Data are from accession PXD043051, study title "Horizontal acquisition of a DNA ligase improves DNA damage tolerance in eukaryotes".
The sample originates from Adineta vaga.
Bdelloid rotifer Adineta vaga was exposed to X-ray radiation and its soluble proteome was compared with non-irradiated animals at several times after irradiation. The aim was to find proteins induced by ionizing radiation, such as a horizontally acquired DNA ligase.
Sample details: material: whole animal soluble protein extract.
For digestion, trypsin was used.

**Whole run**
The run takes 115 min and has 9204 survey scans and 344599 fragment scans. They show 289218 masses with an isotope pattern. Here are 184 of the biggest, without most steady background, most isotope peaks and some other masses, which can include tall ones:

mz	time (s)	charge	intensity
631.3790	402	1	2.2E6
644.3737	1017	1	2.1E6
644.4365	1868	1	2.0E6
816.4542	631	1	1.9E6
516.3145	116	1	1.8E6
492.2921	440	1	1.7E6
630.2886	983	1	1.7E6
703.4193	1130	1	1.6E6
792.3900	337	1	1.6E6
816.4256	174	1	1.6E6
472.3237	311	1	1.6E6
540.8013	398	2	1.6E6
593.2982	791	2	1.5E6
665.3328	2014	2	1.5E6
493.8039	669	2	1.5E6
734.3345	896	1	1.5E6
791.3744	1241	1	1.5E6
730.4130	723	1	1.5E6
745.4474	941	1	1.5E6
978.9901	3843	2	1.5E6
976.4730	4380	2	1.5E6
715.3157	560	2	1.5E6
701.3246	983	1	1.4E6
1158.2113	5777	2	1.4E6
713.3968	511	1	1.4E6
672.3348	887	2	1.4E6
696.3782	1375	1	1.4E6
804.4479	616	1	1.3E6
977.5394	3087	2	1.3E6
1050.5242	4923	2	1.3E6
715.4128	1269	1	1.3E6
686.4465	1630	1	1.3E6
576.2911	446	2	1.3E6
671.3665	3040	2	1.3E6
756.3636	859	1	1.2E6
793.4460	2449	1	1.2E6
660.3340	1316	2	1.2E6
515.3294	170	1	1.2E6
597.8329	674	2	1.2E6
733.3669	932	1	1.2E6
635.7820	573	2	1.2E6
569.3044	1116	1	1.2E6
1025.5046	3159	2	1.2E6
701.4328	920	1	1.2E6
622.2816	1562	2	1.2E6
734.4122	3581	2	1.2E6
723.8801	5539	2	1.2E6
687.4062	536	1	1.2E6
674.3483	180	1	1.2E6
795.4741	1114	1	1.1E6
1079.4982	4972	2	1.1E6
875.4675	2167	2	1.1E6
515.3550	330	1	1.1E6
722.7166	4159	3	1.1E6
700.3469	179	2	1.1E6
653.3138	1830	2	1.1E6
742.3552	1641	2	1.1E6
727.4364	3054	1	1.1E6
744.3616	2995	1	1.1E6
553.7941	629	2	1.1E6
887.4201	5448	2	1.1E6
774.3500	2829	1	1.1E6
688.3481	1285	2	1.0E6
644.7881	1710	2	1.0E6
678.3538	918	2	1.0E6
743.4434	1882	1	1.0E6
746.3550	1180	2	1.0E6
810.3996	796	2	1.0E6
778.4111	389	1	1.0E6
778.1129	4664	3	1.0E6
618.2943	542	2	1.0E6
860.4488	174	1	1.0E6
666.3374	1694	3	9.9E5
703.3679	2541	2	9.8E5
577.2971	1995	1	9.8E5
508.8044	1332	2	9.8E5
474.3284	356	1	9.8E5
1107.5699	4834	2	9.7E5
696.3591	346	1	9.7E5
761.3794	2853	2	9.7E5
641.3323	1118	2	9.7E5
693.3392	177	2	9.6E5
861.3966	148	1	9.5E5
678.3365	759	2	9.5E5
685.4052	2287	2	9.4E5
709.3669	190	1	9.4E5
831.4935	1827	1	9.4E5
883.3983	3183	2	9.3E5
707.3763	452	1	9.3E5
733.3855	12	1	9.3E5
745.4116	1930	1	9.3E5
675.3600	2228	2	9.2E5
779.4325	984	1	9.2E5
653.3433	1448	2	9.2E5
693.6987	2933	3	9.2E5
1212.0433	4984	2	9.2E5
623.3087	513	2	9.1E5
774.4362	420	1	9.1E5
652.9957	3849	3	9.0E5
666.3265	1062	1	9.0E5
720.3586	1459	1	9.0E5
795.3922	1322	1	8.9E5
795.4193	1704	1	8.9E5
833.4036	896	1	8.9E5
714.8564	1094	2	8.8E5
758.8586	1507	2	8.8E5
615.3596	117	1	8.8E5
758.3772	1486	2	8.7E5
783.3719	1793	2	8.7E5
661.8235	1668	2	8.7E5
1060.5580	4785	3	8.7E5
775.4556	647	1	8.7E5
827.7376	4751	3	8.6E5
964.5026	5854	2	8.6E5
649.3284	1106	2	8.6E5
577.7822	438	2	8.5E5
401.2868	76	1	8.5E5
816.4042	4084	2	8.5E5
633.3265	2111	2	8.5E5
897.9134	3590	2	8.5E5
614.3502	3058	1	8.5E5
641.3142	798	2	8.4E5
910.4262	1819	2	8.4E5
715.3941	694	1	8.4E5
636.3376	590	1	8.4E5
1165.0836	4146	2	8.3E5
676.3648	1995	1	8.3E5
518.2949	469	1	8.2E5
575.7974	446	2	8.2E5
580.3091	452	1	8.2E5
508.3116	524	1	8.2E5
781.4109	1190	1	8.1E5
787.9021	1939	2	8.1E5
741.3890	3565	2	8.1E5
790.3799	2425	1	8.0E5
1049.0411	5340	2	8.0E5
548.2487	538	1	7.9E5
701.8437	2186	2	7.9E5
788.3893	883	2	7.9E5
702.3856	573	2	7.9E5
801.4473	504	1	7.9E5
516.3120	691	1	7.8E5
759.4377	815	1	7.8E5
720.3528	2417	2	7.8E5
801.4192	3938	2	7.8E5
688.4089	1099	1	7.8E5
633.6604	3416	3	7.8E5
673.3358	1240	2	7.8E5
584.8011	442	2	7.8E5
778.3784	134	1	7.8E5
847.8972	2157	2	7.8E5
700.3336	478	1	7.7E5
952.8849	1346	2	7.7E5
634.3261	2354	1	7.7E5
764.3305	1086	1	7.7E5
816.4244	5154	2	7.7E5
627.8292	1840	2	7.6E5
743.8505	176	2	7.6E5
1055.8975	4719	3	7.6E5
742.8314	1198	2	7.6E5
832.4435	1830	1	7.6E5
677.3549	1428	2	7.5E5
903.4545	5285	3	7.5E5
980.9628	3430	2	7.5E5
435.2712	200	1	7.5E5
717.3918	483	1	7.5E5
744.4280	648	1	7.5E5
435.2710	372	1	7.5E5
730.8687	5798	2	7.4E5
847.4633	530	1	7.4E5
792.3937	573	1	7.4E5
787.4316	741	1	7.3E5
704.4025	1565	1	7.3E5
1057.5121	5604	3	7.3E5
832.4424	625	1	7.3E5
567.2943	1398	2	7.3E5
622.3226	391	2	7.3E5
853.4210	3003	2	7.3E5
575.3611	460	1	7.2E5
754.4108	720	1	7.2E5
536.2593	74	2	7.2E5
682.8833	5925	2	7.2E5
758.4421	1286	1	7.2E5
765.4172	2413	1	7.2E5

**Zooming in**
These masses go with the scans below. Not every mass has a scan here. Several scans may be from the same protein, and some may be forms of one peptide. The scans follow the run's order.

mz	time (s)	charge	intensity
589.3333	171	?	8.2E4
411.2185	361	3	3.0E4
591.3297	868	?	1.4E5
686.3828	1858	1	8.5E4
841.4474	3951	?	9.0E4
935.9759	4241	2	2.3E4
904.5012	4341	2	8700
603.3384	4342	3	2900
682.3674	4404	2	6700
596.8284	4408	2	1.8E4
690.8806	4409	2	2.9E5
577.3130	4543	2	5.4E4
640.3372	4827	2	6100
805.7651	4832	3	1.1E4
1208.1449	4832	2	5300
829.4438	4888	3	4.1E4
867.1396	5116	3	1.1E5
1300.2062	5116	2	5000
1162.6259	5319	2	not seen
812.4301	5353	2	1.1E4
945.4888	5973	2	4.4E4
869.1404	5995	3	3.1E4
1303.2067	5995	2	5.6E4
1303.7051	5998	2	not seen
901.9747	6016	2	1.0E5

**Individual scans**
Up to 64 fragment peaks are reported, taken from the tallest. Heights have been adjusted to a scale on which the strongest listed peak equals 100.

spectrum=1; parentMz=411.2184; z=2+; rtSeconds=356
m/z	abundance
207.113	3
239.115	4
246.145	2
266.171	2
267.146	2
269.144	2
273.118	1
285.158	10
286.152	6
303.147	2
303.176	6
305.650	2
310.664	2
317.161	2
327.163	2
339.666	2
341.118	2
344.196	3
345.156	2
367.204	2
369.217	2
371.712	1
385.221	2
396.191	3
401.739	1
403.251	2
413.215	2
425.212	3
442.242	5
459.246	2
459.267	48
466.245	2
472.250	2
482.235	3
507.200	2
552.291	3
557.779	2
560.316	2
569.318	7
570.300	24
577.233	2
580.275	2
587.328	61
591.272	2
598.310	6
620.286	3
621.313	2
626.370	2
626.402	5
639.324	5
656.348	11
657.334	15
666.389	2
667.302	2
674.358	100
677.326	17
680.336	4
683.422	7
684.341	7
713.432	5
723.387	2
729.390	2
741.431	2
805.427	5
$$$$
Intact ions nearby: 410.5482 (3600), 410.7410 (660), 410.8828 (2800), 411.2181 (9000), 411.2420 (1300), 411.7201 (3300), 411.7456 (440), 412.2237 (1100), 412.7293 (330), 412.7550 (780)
Call: FSQGVQR [90%]
Fragment assignments:
207.113: a2
273.118: int. SQG
285.158: int. QGV
286.152: y2-NH3
303.176: y2
345.156: b3-H2O
385.221: y3-NH3
413.215: int. QGVQ
442.242: y4-NH3
459.267: y4
570.300: y5-NH3
587.328: y5
656.348: y6-H2O
657.334: y6-NH3
674.358: y6

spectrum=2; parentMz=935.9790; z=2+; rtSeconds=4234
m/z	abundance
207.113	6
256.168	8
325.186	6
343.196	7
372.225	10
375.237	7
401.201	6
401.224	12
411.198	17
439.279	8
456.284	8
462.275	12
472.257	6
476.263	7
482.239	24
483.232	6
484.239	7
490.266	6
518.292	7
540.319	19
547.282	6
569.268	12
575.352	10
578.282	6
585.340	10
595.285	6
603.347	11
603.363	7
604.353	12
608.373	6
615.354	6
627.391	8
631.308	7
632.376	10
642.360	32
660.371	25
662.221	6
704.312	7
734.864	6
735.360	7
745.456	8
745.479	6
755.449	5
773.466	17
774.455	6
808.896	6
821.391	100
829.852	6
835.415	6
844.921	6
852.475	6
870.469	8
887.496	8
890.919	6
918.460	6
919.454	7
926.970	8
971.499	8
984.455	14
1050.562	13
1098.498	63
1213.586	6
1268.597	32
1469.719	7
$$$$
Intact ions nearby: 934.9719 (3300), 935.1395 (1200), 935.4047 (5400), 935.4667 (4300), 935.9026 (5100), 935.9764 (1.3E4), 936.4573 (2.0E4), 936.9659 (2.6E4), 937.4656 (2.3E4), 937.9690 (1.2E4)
Call: LAAFSLGINYPNQASAPH [99%]
Fragment assignments:
256.168: b3
411.198: y4
462.275: a5
472.257: b5-H2O
482.239: y5
490.266: b5
569.268: int. PNQASA
575.352: a6
585.340: b6-H2O
603.347: b6
632.376: a7
642.360: b7-H2O
660.371: b7
734.864: y14^2+
735.360: y14^2+ 13C
755.449: b8-H2O
821.391: y8
870.469: b9-NH3
887.496: b9
926.970: parent-H2O^2+
984.455: y9
1050.562: b10
1098.498: y10
1268.597: y12

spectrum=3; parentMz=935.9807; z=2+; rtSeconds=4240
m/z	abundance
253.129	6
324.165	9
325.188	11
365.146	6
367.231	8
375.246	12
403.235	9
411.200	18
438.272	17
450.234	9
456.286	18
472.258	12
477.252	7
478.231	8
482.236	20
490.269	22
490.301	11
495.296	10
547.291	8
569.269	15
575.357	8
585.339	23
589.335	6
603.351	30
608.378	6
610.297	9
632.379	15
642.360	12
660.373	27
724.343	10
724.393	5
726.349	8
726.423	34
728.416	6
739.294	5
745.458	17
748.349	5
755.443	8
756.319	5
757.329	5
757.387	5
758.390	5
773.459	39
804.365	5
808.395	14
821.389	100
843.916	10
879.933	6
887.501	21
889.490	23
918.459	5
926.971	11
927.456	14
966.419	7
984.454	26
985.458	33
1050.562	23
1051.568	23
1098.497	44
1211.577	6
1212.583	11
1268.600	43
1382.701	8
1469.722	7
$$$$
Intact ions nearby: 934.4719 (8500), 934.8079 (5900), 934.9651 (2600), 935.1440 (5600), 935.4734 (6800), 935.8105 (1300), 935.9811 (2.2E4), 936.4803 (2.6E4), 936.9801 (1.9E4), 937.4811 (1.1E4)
Same precursor as scan 2 and at about the same time. Shared peaks include that scan's b9, b10, y4, y5, y8, y9, y10 and y12.
Call: LAAFSLGINYPNQASAPH [99%]
Fragment assignments:
253.129: y2
324.165: y3
403.235: b4
411.200: y4
472.258: b5-H2O
482.236: y5
490.269: b5
569.269: int. PNQASA
575.357: a6
585.339: b6-H2O
603.351: b6
610.297: y6
632.379: a7
642.360: b7-H2O
660.373: b7
724.343: y7
726.349: y14-NH3^2+
745.458: a8
755.443: b8-H2O
773.459: b8
804.365: y8-NH3
808.395: y15^2+
821.389: y8
843.916: y16^2+
887.501: b9
926.971: parent-H2O^2+
927.456: parent-NH3^2+
984.454: y9
1050.562: b10
1051.568: b10 13C
1098.497: y10
1211.577: y11
1268.600: y12

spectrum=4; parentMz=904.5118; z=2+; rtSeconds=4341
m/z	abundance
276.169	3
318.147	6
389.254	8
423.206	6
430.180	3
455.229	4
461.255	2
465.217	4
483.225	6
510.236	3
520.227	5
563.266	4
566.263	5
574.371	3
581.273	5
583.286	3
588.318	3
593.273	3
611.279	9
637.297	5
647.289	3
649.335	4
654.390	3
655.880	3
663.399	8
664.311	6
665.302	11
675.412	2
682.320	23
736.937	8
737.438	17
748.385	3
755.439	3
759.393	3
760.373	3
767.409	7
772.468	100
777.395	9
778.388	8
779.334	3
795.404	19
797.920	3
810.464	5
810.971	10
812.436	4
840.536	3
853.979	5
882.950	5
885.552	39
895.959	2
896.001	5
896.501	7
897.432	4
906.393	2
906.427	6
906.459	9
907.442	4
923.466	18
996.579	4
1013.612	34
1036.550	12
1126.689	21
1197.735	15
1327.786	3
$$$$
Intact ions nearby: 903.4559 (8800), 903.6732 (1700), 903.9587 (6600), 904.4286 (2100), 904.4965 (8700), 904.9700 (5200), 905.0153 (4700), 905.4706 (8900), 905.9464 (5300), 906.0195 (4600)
Call: TSFFQALQIPTK(+57.02)ITR [90%]
Fragment assignments:
276.169: y2
318.147: b3-H2O
389.254: y3
423.206: int. FFQ
455.229: a4
465.217: b4-H2O
483.225: b4
510.236: int. SFFQ
574.371: y4
583.286: a5
593.273: b5-H2O
611.279: b5
654.390: y11-H2O^2+
663.399: y11^2+
664.311: b6-H2O
665.302: b6-NH3
675.412: y5
682.320: b6
736.937: y12^2+
755.439: y6-NH3
767.409: a7
772.468: y6
777.395: b7-H2O
778.388: b7-NH3
795.404: b7
810.464: y13^2+
810.971: y13^2+ 13C
853.979: y14^2+
885.552: y7
896.001: parent-NH3^2+
896.501: parent-NH3^2+ 13C
906.427: b8-NH3
923.466: b8
996.579: y8-NH3
1013.612: y8
1036.550: b9
1126.689: y9
1197.735: y10

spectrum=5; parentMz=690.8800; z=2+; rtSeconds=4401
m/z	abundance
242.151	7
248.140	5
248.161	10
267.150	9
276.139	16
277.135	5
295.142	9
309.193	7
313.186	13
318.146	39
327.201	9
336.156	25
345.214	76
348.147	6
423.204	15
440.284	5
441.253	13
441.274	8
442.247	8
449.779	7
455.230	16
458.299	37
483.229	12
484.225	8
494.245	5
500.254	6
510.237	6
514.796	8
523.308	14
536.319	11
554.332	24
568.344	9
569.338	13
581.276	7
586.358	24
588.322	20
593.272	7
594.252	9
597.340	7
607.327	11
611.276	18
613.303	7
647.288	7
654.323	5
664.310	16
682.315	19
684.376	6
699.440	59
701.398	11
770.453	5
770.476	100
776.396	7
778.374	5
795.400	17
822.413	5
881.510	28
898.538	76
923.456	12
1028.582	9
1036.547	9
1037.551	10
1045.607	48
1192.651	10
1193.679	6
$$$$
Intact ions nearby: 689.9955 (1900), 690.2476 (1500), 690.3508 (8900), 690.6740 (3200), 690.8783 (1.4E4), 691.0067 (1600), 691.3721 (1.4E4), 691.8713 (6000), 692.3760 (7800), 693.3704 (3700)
Against scan 4, the neutral mass is about 427.26 Da lighter. Recurring here: that scan's b4, b5, b6, b7, b8 and b9. Shifted by that mass: that scan's y6 to 345.214 (y3 here), y7 to 458.299 (y4 here), y8 to 586.358 (y5 here), y9 to 699.440 (y6 here), y10 to 770.476 (y7 here).
Call: TSFFQALQIPTK [99%]
Fragment assignments:
242.151: int. LQ
248.161: y2
267.150: int. FF-CO
295.142: int. FF
313.186: int. QAL
318.146: b3-H2O
327.201: y3-H2O
336.156: b3
345.214: y3
423.204: int. FFQ
440.284: y4-H2O
441.253: y8-NH3^2+
441.274: y4-NH3
449.779: y8^2+
455.230: a4
458.299: y4
483.229: b4
510.237: int. SFFQ
514.796: y9-NH3^2+
523.308: y9^2+
568.344: y5-H2O
569.338: y5-NH3
586.358: y5
588.322: y10-NH3^2+
593.272: b5-H2O
594.252: b5-NH3
611.276: b5
654.323: a6
664.310: b6-H2O
682.315: b6
699.440: y6
770.476: y7
778.374: b7-NH3
795.400: b7
881.510: y8-NH3
898.538: y8
923.456: b8
1028.582: y9-NH3
1036.547: b9
1037.551: b9 13C
1045.607: y9

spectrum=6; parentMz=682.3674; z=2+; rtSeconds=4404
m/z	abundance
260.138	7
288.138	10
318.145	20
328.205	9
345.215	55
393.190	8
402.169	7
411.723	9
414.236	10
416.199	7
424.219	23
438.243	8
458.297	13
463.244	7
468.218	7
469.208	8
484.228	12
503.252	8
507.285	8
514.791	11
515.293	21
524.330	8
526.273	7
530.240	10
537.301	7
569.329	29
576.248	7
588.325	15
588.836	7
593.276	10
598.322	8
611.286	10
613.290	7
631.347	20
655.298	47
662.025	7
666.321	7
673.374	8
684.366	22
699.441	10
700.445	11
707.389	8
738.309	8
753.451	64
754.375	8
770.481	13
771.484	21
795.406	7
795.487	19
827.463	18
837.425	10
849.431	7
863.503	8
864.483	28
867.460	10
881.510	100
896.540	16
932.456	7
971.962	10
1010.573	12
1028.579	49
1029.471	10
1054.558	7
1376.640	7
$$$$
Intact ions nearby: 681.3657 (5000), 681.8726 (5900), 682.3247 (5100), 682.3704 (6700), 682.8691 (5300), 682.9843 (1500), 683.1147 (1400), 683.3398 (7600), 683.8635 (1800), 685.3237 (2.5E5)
Compared with scan 5, this peptide measures about 17.03 Da lighter. Recurring here: that scan's b5, b7, y3 and y4. Moved by the same mass, divided by the ion's charge: scan 5's y5 to 569.329, y7 to 753.451, y8 to 881.510, y9 to 1028.579, y9^2+ to 514.791.
Call: TSFFQALQ(-17.03)IPTK [65%]; TSFFQ(-17.03)ALQIPTK [5%]; anything else [30%]
Fragment assignments (first sequence):
318.145: b3-H2O
345.215: y3
424.219: int. QALQ(-17.03)
458.297: y4
514.791: y9^2+
569.329: y5
588.325: y10^2+
593.276: b5-H2O
611.286: b5
753.451: y7
795.406: b7
863.503: y8-H2O
864.483: y8-NH3
881.510: y8
1010.573: y9-H2O
1028.579: y9

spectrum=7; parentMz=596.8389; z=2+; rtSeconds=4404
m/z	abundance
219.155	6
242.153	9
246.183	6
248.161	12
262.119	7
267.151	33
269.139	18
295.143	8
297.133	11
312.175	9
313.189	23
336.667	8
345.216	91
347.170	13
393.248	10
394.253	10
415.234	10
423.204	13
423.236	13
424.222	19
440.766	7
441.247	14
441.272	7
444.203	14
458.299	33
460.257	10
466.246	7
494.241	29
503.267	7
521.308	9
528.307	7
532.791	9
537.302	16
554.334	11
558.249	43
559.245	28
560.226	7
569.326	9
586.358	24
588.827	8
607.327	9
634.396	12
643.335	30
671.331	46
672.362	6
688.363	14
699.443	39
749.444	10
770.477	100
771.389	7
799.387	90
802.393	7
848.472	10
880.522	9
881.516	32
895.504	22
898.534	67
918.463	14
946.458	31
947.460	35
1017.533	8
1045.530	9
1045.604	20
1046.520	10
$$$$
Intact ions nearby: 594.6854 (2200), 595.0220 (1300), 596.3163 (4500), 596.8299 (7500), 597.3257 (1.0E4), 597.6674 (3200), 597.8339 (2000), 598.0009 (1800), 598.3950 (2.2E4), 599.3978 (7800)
Compared with scan 5, the neutral mass is about 188.08 Da lighter. The two peak together, so the shorter may have broken off the longer in the ion source. The peaks in common include that scan's y2, y3, y4, y5, y6, y7, y8 and y9. Moved by the same mass: that scan's b4 to 295.143 (b2 here), b5 to 423.204 (b3 here), b6 to 494.241 (b4 here), b7 to 607.327 (b5 here), b9 to 848.472 (b7 here).
Call: FFQALQIPTK [99%]
Fragment assignments:
242.153: int. LQ
248.161: y2
267.151: a2
295.143: b2
313.189: int. QAL
345.216: y3
347.170: int. FQA
423.204: b3
440.766: y8-H2O^2+
441.247: int. QALQ
441.272: y4-NH3
458.299: y4
460.257: int. FQAL
466.246: a4
494.241: b4
569.326: y5-NH3
586.358: y5
607.327: b5
699.443: y6
770.477: y7
848.472: b7
880.522: y8-H2O
881.516: y8-NH3
898.534: y8
1045.604: y9

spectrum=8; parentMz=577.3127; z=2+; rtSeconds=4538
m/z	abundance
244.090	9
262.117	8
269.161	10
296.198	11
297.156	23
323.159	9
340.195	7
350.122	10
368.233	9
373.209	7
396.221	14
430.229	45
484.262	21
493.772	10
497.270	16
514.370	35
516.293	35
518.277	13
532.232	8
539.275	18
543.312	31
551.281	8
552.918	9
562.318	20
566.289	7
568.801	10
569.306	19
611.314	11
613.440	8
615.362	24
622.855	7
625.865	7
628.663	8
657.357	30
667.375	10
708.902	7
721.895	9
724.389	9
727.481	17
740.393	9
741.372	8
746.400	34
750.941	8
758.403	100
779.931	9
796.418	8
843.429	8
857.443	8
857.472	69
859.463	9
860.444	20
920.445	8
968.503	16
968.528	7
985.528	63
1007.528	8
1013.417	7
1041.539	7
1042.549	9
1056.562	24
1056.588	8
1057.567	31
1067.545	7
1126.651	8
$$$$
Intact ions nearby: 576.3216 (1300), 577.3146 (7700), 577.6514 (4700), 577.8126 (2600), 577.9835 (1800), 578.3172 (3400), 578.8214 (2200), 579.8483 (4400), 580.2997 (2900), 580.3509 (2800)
Call: PAQVTNLGPEK [99%]
Fragment assignments:
269.161: a3
297.156: b3
373.209: y3
396.221: b4
430.229: y4
484.262: y9-H2O^2+
497.270: b5
543.312: y5
568.801: parent-NH3^2+
611.314: b6
657.357: y6
724.389: b7
740.393: y7-H2O
741.372: y7-NH3
758.403: y7
857.472: y8
968.503: y9-NH3
985.528: y9
1056.562: y10
1057.567: y10 13C

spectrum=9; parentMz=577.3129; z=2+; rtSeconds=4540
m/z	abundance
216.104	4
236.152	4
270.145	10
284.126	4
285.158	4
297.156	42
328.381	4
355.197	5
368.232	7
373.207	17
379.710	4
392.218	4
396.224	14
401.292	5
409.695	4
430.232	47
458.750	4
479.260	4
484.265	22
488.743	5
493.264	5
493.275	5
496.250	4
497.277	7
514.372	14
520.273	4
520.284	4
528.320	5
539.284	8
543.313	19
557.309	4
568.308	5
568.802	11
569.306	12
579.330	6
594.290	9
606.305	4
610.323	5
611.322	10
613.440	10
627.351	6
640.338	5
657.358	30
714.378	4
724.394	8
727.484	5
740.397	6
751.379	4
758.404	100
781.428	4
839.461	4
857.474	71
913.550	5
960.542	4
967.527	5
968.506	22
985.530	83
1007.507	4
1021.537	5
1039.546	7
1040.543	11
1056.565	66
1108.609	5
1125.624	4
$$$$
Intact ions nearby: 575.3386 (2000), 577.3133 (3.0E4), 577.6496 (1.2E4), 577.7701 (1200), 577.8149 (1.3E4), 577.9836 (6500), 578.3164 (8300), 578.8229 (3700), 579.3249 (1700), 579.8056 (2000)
Same precursor as scan 8 and at about the same time. Shared peaks include scan 8's y3, y4, y5, y6, y7, y8, y9 and y10.
Call: PAQVTNLGPEK [99%]
Fragment assignments:
284.126: int. GPE
285.158: int. NLG
297.156: b3
355.197: y3-H2O
368.232: a4
373.207: y3
379.710: y7^2+
396.224: b4
430.232: y4
479.260: b5-H2O
484.265: y9-H2O^2+
493.264: y9^2+
497.277: b5
520.273: y10-NH3^2+
543.313: y5
568.308: parent-H2O^2+
568.802: parent-NH3^2+
569.306: parent-NH3^2+ 13C
594.290: b6-NH3
611.322: b6
640.338: y6-NH3
657.358: y6
724.394: b7
740.397: y7-H2O
758.404: y7
781.428: b8
839.461: y8-H2O
857.474: y8
967.527: y9-H2O
968.506: y9-NH3
985.530: y9
1007.507: b10
1039.546: y10-NH3
1056.565: y10

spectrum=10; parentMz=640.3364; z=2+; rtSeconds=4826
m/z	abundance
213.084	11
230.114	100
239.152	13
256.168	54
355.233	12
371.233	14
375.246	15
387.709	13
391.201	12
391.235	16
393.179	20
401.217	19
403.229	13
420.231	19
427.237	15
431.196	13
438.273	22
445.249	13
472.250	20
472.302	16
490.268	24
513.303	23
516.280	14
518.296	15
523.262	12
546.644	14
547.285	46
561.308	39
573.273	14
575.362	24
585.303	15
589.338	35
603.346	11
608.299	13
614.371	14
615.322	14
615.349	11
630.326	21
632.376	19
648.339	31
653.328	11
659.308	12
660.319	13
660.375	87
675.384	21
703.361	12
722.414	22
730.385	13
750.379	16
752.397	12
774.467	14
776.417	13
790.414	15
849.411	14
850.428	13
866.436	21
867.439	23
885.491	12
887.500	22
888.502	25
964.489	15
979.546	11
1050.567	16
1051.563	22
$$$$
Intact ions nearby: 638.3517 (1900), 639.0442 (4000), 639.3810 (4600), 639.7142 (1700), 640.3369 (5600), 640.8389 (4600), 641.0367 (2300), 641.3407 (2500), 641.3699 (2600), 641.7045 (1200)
Relative to scan 2, the neutral mass is about 591.29 Da lighter. The peaks in common include scan 2's b3, b5, b6, b7, b9 and b10. Moved by the same mass: that scan's y9 to 393.179 (y3 here).
Call: LAAFSLGINYPN [99%]
Fragment assignments:
213.084: y2-NH3
230.114: y2
256.168: b3
371.233: int. SLGI
391.201: int. INY
393.179: y3
403.229: b4
472.250: b5-H2O
490.268: b5
603.346: b6
632.376: a7
660.375: b7
790.414: y7
887.500: b9
888.502: b9 13C
1050.567: b10

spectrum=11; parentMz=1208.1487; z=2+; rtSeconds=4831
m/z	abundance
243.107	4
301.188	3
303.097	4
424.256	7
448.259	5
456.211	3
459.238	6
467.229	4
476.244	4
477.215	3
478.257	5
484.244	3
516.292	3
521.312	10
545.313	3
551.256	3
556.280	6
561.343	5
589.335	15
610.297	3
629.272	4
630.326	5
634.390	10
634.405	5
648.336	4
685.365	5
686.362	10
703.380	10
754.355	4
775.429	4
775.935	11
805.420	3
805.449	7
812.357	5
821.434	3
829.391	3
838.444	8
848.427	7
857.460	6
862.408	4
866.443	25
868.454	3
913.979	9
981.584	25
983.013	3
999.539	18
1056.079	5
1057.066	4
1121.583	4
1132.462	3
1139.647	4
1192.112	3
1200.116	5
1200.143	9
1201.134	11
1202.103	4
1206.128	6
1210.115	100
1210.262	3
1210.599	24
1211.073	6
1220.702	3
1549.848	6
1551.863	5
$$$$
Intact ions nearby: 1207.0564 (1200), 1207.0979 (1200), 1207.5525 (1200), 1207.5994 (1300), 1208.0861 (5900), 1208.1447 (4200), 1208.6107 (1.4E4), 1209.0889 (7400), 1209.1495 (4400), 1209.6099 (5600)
Call: AFSLGINYPNQASAPHLILGGFK [90%]
Fragment assignments:
448.259: a5
476.244: b5
521.312: y5
561.343: a6
589.335: b6
634.390: y6
685.365: b7-H2O
686.362: b7-NH3
703.380: b7
775.429: y15^2+
838.444: a8
848.427: b8-H2O
866.443: b8
913.979: y17^2+
981.584: y9
1139.647: y11
1549.848: y15

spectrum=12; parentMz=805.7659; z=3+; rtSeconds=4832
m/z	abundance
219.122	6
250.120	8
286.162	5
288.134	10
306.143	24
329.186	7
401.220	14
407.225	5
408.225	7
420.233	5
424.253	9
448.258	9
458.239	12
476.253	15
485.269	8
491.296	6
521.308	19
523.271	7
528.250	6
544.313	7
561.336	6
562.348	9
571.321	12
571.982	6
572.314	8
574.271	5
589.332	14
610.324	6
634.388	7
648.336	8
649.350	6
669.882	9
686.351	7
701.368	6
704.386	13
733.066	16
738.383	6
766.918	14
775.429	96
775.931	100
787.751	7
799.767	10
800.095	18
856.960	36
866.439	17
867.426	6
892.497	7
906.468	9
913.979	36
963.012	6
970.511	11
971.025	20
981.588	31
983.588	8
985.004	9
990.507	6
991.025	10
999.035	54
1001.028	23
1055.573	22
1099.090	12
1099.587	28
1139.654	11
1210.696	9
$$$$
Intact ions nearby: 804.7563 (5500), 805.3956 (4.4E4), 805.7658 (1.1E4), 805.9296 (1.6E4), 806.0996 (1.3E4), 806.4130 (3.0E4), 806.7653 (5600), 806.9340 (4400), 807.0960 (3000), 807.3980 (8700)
The same neutral mass as scan 11, in a different charge state and at about the same time. The peaks in common include scan 11's b6, b8, y5, y6, y9, y11, y15^2+ and y17^2+.
Call: AFSLGINYPNQASAPHLILGGFK [99%]
Fragment assignments:
288.134: b3-H2O
306.143: b3
401.220: b4-H2O
408.225: y4
448.258: a5
458.239: b5-H2O
476.253: b5
491.296: y9^2+
521.308: y5
561.336: a6
571.321: b6-H2O
589.332: b6
634.388: y6
669.882: y13^2+
686.351: b7-NH3
733.066: y21^3+
766.918: y15-NH3^2+
775.429: y15^2+
775.931: y15^2+ 13C
799.767: parent-H2O^3+
800.095: parent-NH3^3+
856.960: y16^2+
866.439: b8
913.979: y17^2+
970.511: y18^2+
981.588: y9
990.507: y19-NH3^2+
999.035: y19^2+
1055.573: y20^2+
1099.090: y21^2+
1099.587: y21^2+ 13C
1139.654: y11
1210.696: y12

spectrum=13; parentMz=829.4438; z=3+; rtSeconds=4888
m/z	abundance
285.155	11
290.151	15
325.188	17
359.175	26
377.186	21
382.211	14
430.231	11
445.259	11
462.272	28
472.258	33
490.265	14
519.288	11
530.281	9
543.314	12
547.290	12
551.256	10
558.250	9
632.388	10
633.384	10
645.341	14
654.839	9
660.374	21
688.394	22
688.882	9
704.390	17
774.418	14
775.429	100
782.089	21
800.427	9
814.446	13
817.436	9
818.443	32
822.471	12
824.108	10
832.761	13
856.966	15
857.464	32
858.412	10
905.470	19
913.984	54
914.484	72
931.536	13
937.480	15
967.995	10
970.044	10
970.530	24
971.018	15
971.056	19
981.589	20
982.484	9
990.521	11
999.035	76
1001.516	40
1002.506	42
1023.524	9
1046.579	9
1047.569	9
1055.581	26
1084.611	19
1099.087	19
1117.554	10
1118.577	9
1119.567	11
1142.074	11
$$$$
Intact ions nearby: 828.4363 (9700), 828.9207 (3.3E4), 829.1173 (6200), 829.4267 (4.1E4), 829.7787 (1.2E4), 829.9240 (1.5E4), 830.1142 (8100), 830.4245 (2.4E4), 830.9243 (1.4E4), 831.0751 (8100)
Against scan 11, this peptide measures about 71.03 Da heavier. The peaks in common include scan 11's y9, y15^2+ and y17^2+. Shifted by that mass: that scan's b6 to 660.374 (b7 here), b7 to 774.418 (b8 here), b8 to 937.480 (b9 here).
Call: AAFSLGINYPNQASAPHLILGGFK [90%]
Fragment assignments:
285.155: int. GIN
290.151: b3
359.175: b4-H2O
377.186: b4
462.272: a5
472.258: b5-H2O
490.265: b5
547.290: b6
660.374: b7
774.418: b8
775.429: y15^2+
782.089: y22^3+
856.966: y16^2+
905.470: y17-NH3^2+
913.984: y17^2+
914.484: y17^2+ 13C
937.480: b9
970.530: y18^2+
981.589: y9
990.521: y19-NH3^2+
999.035: y19^2+
1046.579: y20-H2O^2+
1055.581: y20^2+
1099.087: y21^2+

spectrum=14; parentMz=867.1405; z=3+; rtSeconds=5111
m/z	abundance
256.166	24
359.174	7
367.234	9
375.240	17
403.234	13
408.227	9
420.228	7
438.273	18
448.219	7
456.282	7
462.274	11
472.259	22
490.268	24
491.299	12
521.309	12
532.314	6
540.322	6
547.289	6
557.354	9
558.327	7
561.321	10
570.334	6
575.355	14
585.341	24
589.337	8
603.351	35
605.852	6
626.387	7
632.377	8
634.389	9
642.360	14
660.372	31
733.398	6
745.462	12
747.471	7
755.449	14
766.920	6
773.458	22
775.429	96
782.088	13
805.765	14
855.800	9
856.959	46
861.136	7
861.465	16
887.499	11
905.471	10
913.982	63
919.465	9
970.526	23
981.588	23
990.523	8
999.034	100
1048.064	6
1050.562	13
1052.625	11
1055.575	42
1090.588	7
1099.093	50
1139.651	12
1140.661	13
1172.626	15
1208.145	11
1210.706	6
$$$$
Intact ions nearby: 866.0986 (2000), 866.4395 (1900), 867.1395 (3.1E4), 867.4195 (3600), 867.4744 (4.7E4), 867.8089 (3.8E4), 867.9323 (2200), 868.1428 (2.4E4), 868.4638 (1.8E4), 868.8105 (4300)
Relative to scan 13, the neutral mass is about 113.09 Da heavier. Shared peaks include scan 13's y15^2+, y16^2+, y17^2+, y18^2+, y19^2+, y20^2+, y21^2+ and y22^3+. Moved by the same mass: scan 13's b3 to 403.234 (b4 here), b4 to 490.268 (b5 here), b5 to 603.351 (b6 here), b6 to 660.372 (b7 here), b7 to 773.458 (b8 here).
Call: LAAFSLGINYPNQASAPHLILGGFK [99%]
Fragment assignments:
256.166: b3
375.240: a4
403.234: b4
408.227: y4
448.219: int. GINY
462.274: a5
472.259: b5-H2O
490.268: b5
491.299: y9^2+
521.309: y5
570.334: y11^2+
575.355: a6
585.341: b6-H2O
603.351: b6
605.852: y12^2+
632.377: a7
634.389: y6
642.360: b7-H2O
660.372: b7
745.462: a8
747.471: y7
755.449: b8-H2O
766.920: y15-NH3^2+
773.458: b8
775.429: y15^2+
782.088: y22^3+
805.765: y23^3+
856.959: y16^2+
861.136: parent-H2O^3+
861.465: parent-NH3^3+
887.499: b9
905.471: y17-NH3^2+
913.982: y17^2+
970.526: y18^2+
981.588: y9
990.523: y19-NH3^2+
999.034: y19^2+
1050.562: b10
1052.625: y10
1055.575: y20^2+
1090.588: y21-NH3^2+
1099.093: y21^2+
1139.651: y11
1140.661: y11 13C
1172.626: y22^2+
1208.145: y23^2+
1210.706: y12

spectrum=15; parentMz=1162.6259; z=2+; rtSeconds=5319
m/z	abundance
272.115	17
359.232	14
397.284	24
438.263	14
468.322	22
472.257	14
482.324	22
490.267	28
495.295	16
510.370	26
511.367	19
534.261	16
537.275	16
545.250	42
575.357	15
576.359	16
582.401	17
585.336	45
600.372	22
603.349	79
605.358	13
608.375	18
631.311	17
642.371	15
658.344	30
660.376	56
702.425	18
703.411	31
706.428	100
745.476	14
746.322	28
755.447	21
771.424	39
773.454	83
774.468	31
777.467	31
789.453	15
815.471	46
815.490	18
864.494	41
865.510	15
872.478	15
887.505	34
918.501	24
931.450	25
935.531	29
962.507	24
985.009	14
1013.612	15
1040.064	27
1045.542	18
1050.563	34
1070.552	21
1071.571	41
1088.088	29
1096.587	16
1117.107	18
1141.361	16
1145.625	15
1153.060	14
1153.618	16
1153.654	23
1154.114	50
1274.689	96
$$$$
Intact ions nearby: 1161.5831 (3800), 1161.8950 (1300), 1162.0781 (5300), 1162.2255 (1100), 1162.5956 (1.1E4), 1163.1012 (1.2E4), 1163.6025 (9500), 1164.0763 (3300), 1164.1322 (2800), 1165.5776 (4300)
Relative to scan 14, the neutral mass is about 275.16 Da lighter. Shared peaks include scan 14's b5, b6, b7, b8, b9 and b10. Moved by the same mass: that scan's y6 to 359.232 (y4 here), y9 to 706.428 (y7 here), y10 to 777.467 (y8 here), y11 to 864.494 (y9 here), y12 to 935.531 (y10 here).
Call: LAAFSLGINYPNQASAPHLILGG [99%]
Fragment assignments:
359.232: y4
397.284: int. LILG
472.257: b5-H2O
490.267: b5
575.357: a6
585.336: b6-H2O
603.349: b6
642.371: b7-H2O
660.376: b7
706.428: y7
755.447: b8-H2O
773.454: b8
777.467: y8
864.494: y9
887.505: b9
935.531: y10
1040.064: b20^2+
1050.563: b10
1070.552: y21^2+
1088.088: b21-NH3^2+
1096.587: b21^2+
1153.618: parent-H2O^2+
1154.114: parent-NH3^2+
1274.689: y13

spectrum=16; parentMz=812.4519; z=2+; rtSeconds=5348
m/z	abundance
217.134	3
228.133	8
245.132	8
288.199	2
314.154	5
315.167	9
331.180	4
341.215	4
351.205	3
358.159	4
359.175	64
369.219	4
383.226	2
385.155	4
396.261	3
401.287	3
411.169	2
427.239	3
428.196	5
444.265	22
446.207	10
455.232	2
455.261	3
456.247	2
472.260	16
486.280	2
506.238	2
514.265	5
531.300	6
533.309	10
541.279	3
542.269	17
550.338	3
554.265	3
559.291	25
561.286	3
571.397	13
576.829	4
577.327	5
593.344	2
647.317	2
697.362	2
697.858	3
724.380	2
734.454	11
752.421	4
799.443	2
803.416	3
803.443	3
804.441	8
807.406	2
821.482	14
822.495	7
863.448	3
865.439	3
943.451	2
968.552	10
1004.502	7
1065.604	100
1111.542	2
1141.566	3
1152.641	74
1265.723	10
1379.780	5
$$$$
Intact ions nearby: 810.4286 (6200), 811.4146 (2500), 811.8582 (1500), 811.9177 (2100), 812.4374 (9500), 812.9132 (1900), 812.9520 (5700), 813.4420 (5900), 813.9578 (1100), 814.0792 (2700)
Call: MLNISPFSYGLIIR [99%]
Fragment assignments:
217.134: a2
228.133: int. LN
245.132: b2
288.199: y2
315.167: int. NIS
331.180: a3
359.175: b3
401.287: y3
444.265: a4
455.232: b4-NH3
472.260: b4
533.309: y9^2+
541.279: b5-H2O
542.269: b5-NH3
559.291: b5
571.397: y5
576.829: y10^2+
577.327: y10^2+ 13C
734.454: y6
803.416: b7
803.443: parent-H2O^2+
821.482: y7
968.552: y8
1065.604: y9
1152.641: y10
1265.723: y11
1379.780: y12

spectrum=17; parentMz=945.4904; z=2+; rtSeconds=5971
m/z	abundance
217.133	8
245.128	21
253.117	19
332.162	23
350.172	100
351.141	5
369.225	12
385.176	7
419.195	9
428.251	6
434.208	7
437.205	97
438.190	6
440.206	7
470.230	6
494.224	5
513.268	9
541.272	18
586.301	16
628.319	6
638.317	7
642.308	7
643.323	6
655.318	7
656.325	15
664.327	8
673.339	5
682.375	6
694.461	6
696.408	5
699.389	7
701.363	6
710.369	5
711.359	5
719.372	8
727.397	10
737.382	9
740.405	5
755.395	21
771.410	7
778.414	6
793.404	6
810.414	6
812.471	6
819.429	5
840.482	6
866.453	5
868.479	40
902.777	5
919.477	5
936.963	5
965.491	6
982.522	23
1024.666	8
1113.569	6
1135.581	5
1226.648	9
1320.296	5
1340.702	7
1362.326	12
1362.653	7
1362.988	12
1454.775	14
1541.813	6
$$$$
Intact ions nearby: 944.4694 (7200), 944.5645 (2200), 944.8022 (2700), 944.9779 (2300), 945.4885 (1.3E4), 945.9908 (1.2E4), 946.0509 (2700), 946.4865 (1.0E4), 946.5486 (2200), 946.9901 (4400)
Call: VGPSEATLLNMLNISPFS [99%]
Fragment assignments:
217.133: int. PF-CO
245.128: int. PF
253.117: y2
332.162: y3-H2O
350.172: y3
385.176: int. PSEA
419.195: y4-H2O
428.251: int. LNIS
437.205: y4
470.230: b5
513.268: a6
541.272: b6
642.308: b7
664.327: y6
727.397: a8
737.382: b8-H2O
755.395: b8
840.482: a9
868.479: b9
936.963: parent-NH3^2+
965.491: b10-NH3
982.522: b10
1113.569: b11
1135.581: y10
1226.648: b12
1340.702: b13

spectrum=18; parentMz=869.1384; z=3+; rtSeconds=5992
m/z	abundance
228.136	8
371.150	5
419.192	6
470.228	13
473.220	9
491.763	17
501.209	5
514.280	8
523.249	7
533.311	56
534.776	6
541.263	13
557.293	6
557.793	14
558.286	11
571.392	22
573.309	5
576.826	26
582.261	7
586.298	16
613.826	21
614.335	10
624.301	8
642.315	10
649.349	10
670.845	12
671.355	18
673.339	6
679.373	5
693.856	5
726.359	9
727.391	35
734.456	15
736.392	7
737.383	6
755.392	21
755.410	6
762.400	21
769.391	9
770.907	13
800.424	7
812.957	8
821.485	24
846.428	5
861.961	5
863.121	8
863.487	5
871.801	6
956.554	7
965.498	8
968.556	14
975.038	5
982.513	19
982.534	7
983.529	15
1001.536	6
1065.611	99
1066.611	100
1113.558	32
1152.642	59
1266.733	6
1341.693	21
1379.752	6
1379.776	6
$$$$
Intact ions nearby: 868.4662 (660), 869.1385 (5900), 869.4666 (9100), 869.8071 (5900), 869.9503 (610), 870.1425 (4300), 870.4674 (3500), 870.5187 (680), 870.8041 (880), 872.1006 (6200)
Relative to scan 17, the neutral mass is about 715.43 Da heavier. Recurring here: that scan's b5, b6, b7, b8, b10 and b11. Shifted by that mass: that scan's y2 to 968.556 (y8 here), y3 to 1065.611 (y9 here), y4 to 1152.642 (y10 here), y6 to 1379.776 (y12 here).
Call: VGPSEATLLNMLNISPFSYGLIIR [99%]
Fragment assignments:
228.136: int. LN
419.192: int. SPFS
470.228: b5
473.220: int. NMLN
523.249: b6-H2O
533.311: y9^2+
541.263: b6
571.392: y5
576.826: y10^2+
624.301: b7-H2O
642.315: b7
734.456: y6
737.383: b8-H2O
755.392: b8
821.485: y7
965.498: b10-NH3
968.556: y8
982.513: b10
1065.611: y9
1066.611: y9 13C
1113.558: b11
1152.642: y10
1379.776: y12

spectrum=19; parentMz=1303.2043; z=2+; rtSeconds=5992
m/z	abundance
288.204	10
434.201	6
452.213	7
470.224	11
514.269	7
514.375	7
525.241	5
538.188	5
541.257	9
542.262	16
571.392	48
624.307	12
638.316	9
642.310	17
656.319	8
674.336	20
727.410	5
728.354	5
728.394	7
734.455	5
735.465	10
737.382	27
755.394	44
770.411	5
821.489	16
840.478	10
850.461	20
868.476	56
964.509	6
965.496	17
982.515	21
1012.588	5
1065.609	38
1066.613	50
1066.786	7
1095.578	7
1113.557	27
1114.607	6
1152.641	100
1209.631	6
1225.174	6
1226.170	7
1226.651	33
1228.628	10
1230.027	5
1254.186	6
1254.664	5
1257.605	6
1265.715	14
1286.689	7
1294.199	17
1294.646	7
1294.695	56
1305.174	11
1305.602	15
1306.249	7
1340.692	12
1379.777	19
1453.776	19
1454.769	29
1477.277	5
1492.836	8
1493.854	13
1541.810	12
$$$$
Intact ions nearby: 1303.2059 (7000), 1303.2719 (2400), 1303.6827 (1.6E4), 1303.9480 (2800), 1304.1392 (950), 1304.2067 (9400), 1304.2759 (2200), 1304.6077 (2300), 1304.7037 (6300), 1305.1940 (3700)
The same neutral mass as scan 18, in a different charge state and at about the same time. Shared peaks include scan 18's b10, b11, y5, y6, y7, y9, y10 and y12.
Call: VGPSEATLLNMLNISPFSYGLIIR [99%]
Fragment assignments:
288.204: y2
452.213: b5-H2O
470.224: b5
514.375: y4
541.257: b6
571.392: y5
624.307: b7-H2O
642.310: b7
734.455: y6
737.382: b8-H2O
755.394: b8
821.489: y7
840.478: a9
850.461: b9-H2O
868.476: b9
964.509: b10-H2O
965.496: b10-NH3
982.515: b10
1065.609: y9
1066.613: y9 13C
1113.557: b11
1152.641: y10
1209.631: b12-NH3
1225.174: y22^2+
1226.651: b12
1265.715: y11
1294.199: parent-H2O^2+
1294.695: parent-NH3^2+
1340.692: b13
1379.777: y12
1453.776: b14
1454.769: b14 13C
1492.836: y13

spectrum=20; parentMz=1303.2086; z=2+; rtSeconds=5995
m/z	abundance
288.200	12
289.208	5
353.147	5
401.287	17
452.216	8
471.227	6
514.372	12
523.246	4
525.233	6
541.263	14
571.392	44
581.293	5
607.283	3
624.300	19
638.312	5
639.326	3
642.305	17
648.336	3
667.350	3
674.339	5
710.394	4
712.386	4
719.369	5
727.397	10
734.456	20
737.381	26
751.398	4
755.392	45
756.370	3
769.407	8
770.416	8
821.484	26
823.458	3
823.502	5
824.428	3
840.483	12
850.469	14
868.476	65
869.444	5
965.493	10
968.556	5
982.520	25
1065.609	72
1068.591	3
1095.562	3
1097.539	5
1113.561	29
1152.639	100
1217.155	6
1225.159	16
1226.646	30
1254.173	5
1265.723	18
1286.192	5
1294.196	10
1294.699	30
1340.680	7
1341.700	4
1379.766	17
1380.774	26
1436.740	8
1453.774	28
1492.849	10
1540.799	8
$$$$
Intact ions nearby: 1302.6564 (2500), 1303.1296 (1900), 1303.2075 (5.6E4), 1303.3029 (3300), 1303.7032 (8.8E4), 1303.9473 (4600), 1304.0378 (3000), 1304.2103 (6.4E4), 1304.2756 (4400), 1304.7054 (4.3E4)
The same precursor as scan 19 and at about the same time. The peaks in common include that scan's y6, y7, y9, y10, y11, y12, y13 and y22^2+.
Call: VGPSEATLLNMLNISPFSYGLIIR [99%]
Fragment assignments:
288.200: y2
401.287: y3
452.216: b5-H2O
514.372: y4
523.246: b6-H2O
541.263: b6
571.392: y5
624.300: b7-H2O
642.305: b7
727.397: a8
734.456: y6
737.381: b8-H2O
755.392: b8
821.484: y7
840.483: a9
850.469: b9-H2O
868.476: b9
965.493: b10-NH3
968.556: y8
982.520: b10
1065.609: y9
1068.591: y19^2+
1113.561: b11
1152.639: y10
1225.159: y22^2+
1226.646: b12
1265.723: y11
1294.196: parent-H2O^2+
1294.699: parent-NH3^2+
1340.680: b13
1379.766: y12
1380.774: y12 13C
1436.740: b14-NH3
1453.774: b14
1492.849: y13
1540.799: b15

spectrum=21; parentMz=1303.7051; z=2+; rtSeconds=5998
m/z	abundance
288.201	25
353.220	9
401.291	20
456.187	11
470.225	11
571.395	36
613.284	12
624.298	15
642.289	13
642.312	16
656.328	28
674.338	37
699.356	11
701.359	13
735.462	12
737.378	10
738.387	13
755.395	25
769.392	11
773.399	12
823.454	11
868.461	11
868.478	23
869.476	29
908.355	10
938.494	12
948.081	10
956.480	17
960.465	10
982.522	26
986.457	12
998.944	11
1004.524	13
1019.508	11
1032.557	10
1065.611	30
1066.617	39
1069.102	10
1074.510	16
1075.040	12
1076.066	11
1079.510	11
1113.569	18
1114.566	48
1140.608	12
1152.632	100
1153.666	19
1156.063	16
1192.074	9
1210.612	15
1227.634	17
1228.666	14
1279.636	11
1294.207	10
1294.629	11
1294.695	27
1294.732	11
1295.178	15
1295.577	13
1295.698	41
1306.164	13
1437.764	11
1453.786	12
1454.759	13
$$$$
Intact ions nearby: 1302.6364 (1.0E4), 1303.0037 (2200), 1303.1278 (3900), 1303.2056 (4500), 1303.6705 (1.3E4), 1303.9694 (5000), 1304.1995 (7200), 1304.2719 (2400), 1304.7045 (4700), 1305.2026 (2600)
Call: VGPSEATLLNMLNISPFSYGLIIR at M+1 [60%]; VGPSEATLLNMLN(+0.98)ISPFSYGLIIR [20%]; anything else [20%]
Fragment assignments (first sequence):
288.201: y2
401.291: y3
470.225: b5
571.395: y5
624.298: b7-H2O
642.312: b7
737.378: b8-H2O
738.387: b8-H2O 13C
755.395: b8
868.478: b9
869.476: y15^2+
982.522: b10
1065.611: y9
1066.617: y9 13C
1113.569: b11
1114.566: b11 13C
1152.632: y10
1294.207: parent-H2O^2+
1294.695: parent-NH3^2+
1453.786: b14

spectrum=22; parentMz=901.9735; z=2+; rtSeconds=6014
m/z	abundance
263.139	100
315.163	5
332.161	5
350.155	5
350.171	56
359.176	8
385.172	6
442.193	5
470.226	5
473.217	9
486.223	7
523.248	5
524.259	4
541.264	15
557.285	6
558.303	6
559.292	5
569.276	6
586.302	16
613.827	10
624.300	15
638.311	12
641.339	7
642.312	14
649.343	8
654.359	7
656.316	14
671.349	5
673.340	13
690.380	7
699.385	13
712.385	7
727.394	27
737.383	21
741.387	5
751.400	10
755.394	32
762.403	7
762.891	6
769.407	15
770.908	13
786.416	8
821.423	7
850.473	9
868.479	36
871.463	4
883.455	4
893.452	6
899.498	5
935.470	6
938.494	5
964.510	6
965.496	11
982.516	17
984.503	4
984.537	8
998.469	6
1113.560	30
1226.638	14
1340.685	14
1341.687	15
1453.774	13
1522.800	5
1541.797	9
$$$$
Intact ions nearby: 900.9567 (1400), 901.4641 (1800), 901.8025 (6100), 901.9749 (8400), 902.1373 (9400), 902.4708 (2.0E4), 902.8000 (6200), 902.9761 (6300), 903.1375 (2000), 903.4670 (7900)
Against scan 17, this peptide measures about 87.03 Da lighter. Shared peaks include that scan's b6, b7, b8, b9, b10, b11, b12 and b13. Shifted by that mass: scan 17's y3 to 263.139 (y2 here), y4 to 350.171 (y3 here).
Call: VGPSEATLLNMLNISPF [99%]
Fragment assignments:
263.139: y2
332.161: y3-H2O
350.171: y3
359.176: int. LNM
385.172: int. PSEA
470.226: b5
473.217: int. NMLN
486.223: int. PSEAT
523.248: b6-H2O
541.264: b6
559.292: y5-H2O
624.300: b7-H2O
642.312: b7
690.380: y6
727.394: a8
737.383: b8-H2O
755.394: b8
821.423: y7
850.473: b9-H2O
868.479: b9
893.452: parent-NH3^2+
935.470: y8
964.510: b10-H2O
965.496: b10-NH3
982.516: b10
1113.560: b11
1226.638: b12
1340.685: b13
1341.687: b13 13C
1453.774: b14
1522.800: b15-H2O

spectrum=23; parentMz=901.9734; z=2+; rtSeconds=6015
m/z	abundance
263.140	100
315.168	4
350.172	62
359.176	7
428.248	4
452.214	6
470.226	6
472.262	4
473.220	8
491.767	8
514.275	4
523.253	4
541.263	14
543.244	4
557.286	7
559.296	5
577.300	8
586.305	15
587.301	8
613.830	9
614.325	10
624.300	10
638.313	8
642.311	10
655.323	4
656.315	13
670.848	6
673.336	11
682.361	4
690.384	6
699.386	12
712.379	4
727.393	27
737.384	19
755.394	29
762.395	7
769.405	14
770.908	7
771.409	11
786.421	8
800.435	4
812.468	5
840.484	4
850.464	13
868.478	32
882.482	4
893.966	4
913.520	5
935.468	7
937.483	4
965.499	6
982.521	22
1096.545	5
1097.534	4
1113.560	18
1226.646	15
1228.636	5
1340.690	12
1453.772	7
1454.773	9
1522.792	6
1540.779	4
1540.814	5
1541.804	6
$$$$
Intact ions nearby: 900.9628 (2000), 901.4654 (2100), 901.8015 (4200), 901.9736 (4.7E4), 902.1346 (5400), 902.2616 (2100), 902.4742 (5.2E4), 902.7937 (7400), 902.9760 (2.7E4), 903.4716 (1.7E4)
Same precursor as scan 22 and at about the same time. The peaks in common include scan 22's b11, b12, b13, b14, y2, y3, y6 and y8.
Call: VGPSEATLLNMLNISPF [99%]
Fragment assignments:
263.140: y2
315.168: int. NIS
350.172: y3
359.176: int. LNM
428.248: int. LNIS
452.214: b5-H2O
470.226: b5
472.262: int. LLNM
473.220: int. NMLN
523.253: b6-H2O
541.263: b6
577.300: y5
624.300: b7-H2O
642.311: b7
690.384: y6
737.384: b8-H2O
755.394: b8
840.484: a9
850.464: b9-H2O
868.478: b9
935.468: y8
965.499: b10-NH3
982.521: b10
1096.545: b11-NH3
1113.560: b11
1226.646: b12
1340.690: b13
1453.772: b14
1454.773: b14 13C
1522.792: b15-H2O
1540.814: b15

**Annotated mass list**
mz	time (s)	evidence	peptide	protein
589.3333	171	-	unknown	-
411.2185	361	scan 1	FSQGVQR	60S acidic ribosomal protein P0 (A0A816GJJ1)
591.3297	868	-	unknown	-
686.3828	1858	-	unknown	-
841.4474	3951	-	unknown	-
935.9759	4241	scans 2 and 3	LAAFSLGINYPNQASAPH	60S acidic ribosomal protein P0 (A0A816GJJ1)
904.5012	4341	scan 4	TSFFQALQIPTK(+57.02)ITR	60S acidic ribosomal protein P0 (A0A816GJJ1)
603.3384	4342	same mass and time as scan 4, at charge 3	TSFFQALQIPTK(+57.02)ITR	60S acidic ribosomal protein P0 (A0A816GJJ1)
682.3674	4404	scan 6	TSFFQALQ(-17.03)IPTK (uncertain)	60S acidic ribosomal protein P0 (A0A816GJJ1), if the peptide is right
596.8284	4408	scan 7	FFQALQIPTK	60S acidic ribosomal protein P0 (A0A816GJJ1)
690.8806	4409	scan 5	TSFFQALQIPTK	60S acidic ribosomal protein P0 (A0A816GJJ1)
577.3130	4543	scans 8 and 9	PAQVTNLGPEK	60S acidic ribosomal protein P0 (A0A816GJJ1)
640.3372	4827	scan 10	LAAFSLGINYPN	60S acidic ribosomal protein P0 (A0A816GJJ1)
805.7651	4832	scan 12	AFSLGINYPNQASAPHLILGGFK	60S acidic ribosomal protein P0 (A0A816GJJ1)
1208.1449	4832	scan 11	AFSLGINYPNQASAPHLILGGFK	60S acidic ribosomal protein P0 (A0A816GJJ1)
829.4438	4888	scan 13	AAFSLGINYPNQASAPHLILGGFK	60S acidic ribosomal protein P0 (A0A816GJJ1)
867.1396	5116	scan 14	LAAFSLGINYPNQASAPHLILGGFK	60S acidic ribosomal protein P0 (A0A816GJJ1)
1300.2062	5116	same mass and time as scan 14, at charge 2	LAAFSLGINYPNQASAPHLILGGFK	60S acidic ribosomal protein P0 (A0A816GJJ1)
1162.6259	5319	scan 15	LAAFSLGINYPNQASAPHLILGG	60S acidic ribosomal protein P0 (A0A816GJJ1)
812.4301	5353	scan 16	MLNISPFSYGLIIR	60S acidic ribosomal protein P0 (A0A816GJJ1)
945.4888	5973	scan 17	VGPSEATLLNMLNISPFS	60S acidic ribosomal protein P0 (A0A816GJJ1)
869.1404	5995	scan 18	VGPSEATLLNMLNISPFSYGLIIR	60S acidic ribosomal protein P0 (A0A816GJJ1)
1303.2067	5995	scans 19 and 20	VGPSEATLLNMLNISPFSYGLIIR	60S acidic ribosomal protein P0 (A0A816GJJ1)
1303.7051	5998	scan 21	VGPSEATLLNMLNISPFSYGLIIR at M+1 (uncertain)	60S acidic ribosomal protein P0 (A0A816GJJ1), if the peptide is right
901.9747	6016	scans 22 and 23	VGPSEATLLNMLNISPF	60S acidic ribosomal protein P0 (A0A816GJJ1)

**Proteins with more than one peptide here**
- Scans 1, 2, 3, 4, 5, 7, 8, 9, 10, 11, 12, 13, 14, 15, 16, 17, 18, 19, 20, 22 and 23: 15 peptides of 60S acidic ribosomal protein P0 (XAT740_LOCUS59513, A0A816GJJ1, Adineta ricciae). These scans cover residues 124-149, 167-190 and 215-246 of its 319 residues. Scans 6 and 21 may belong here too.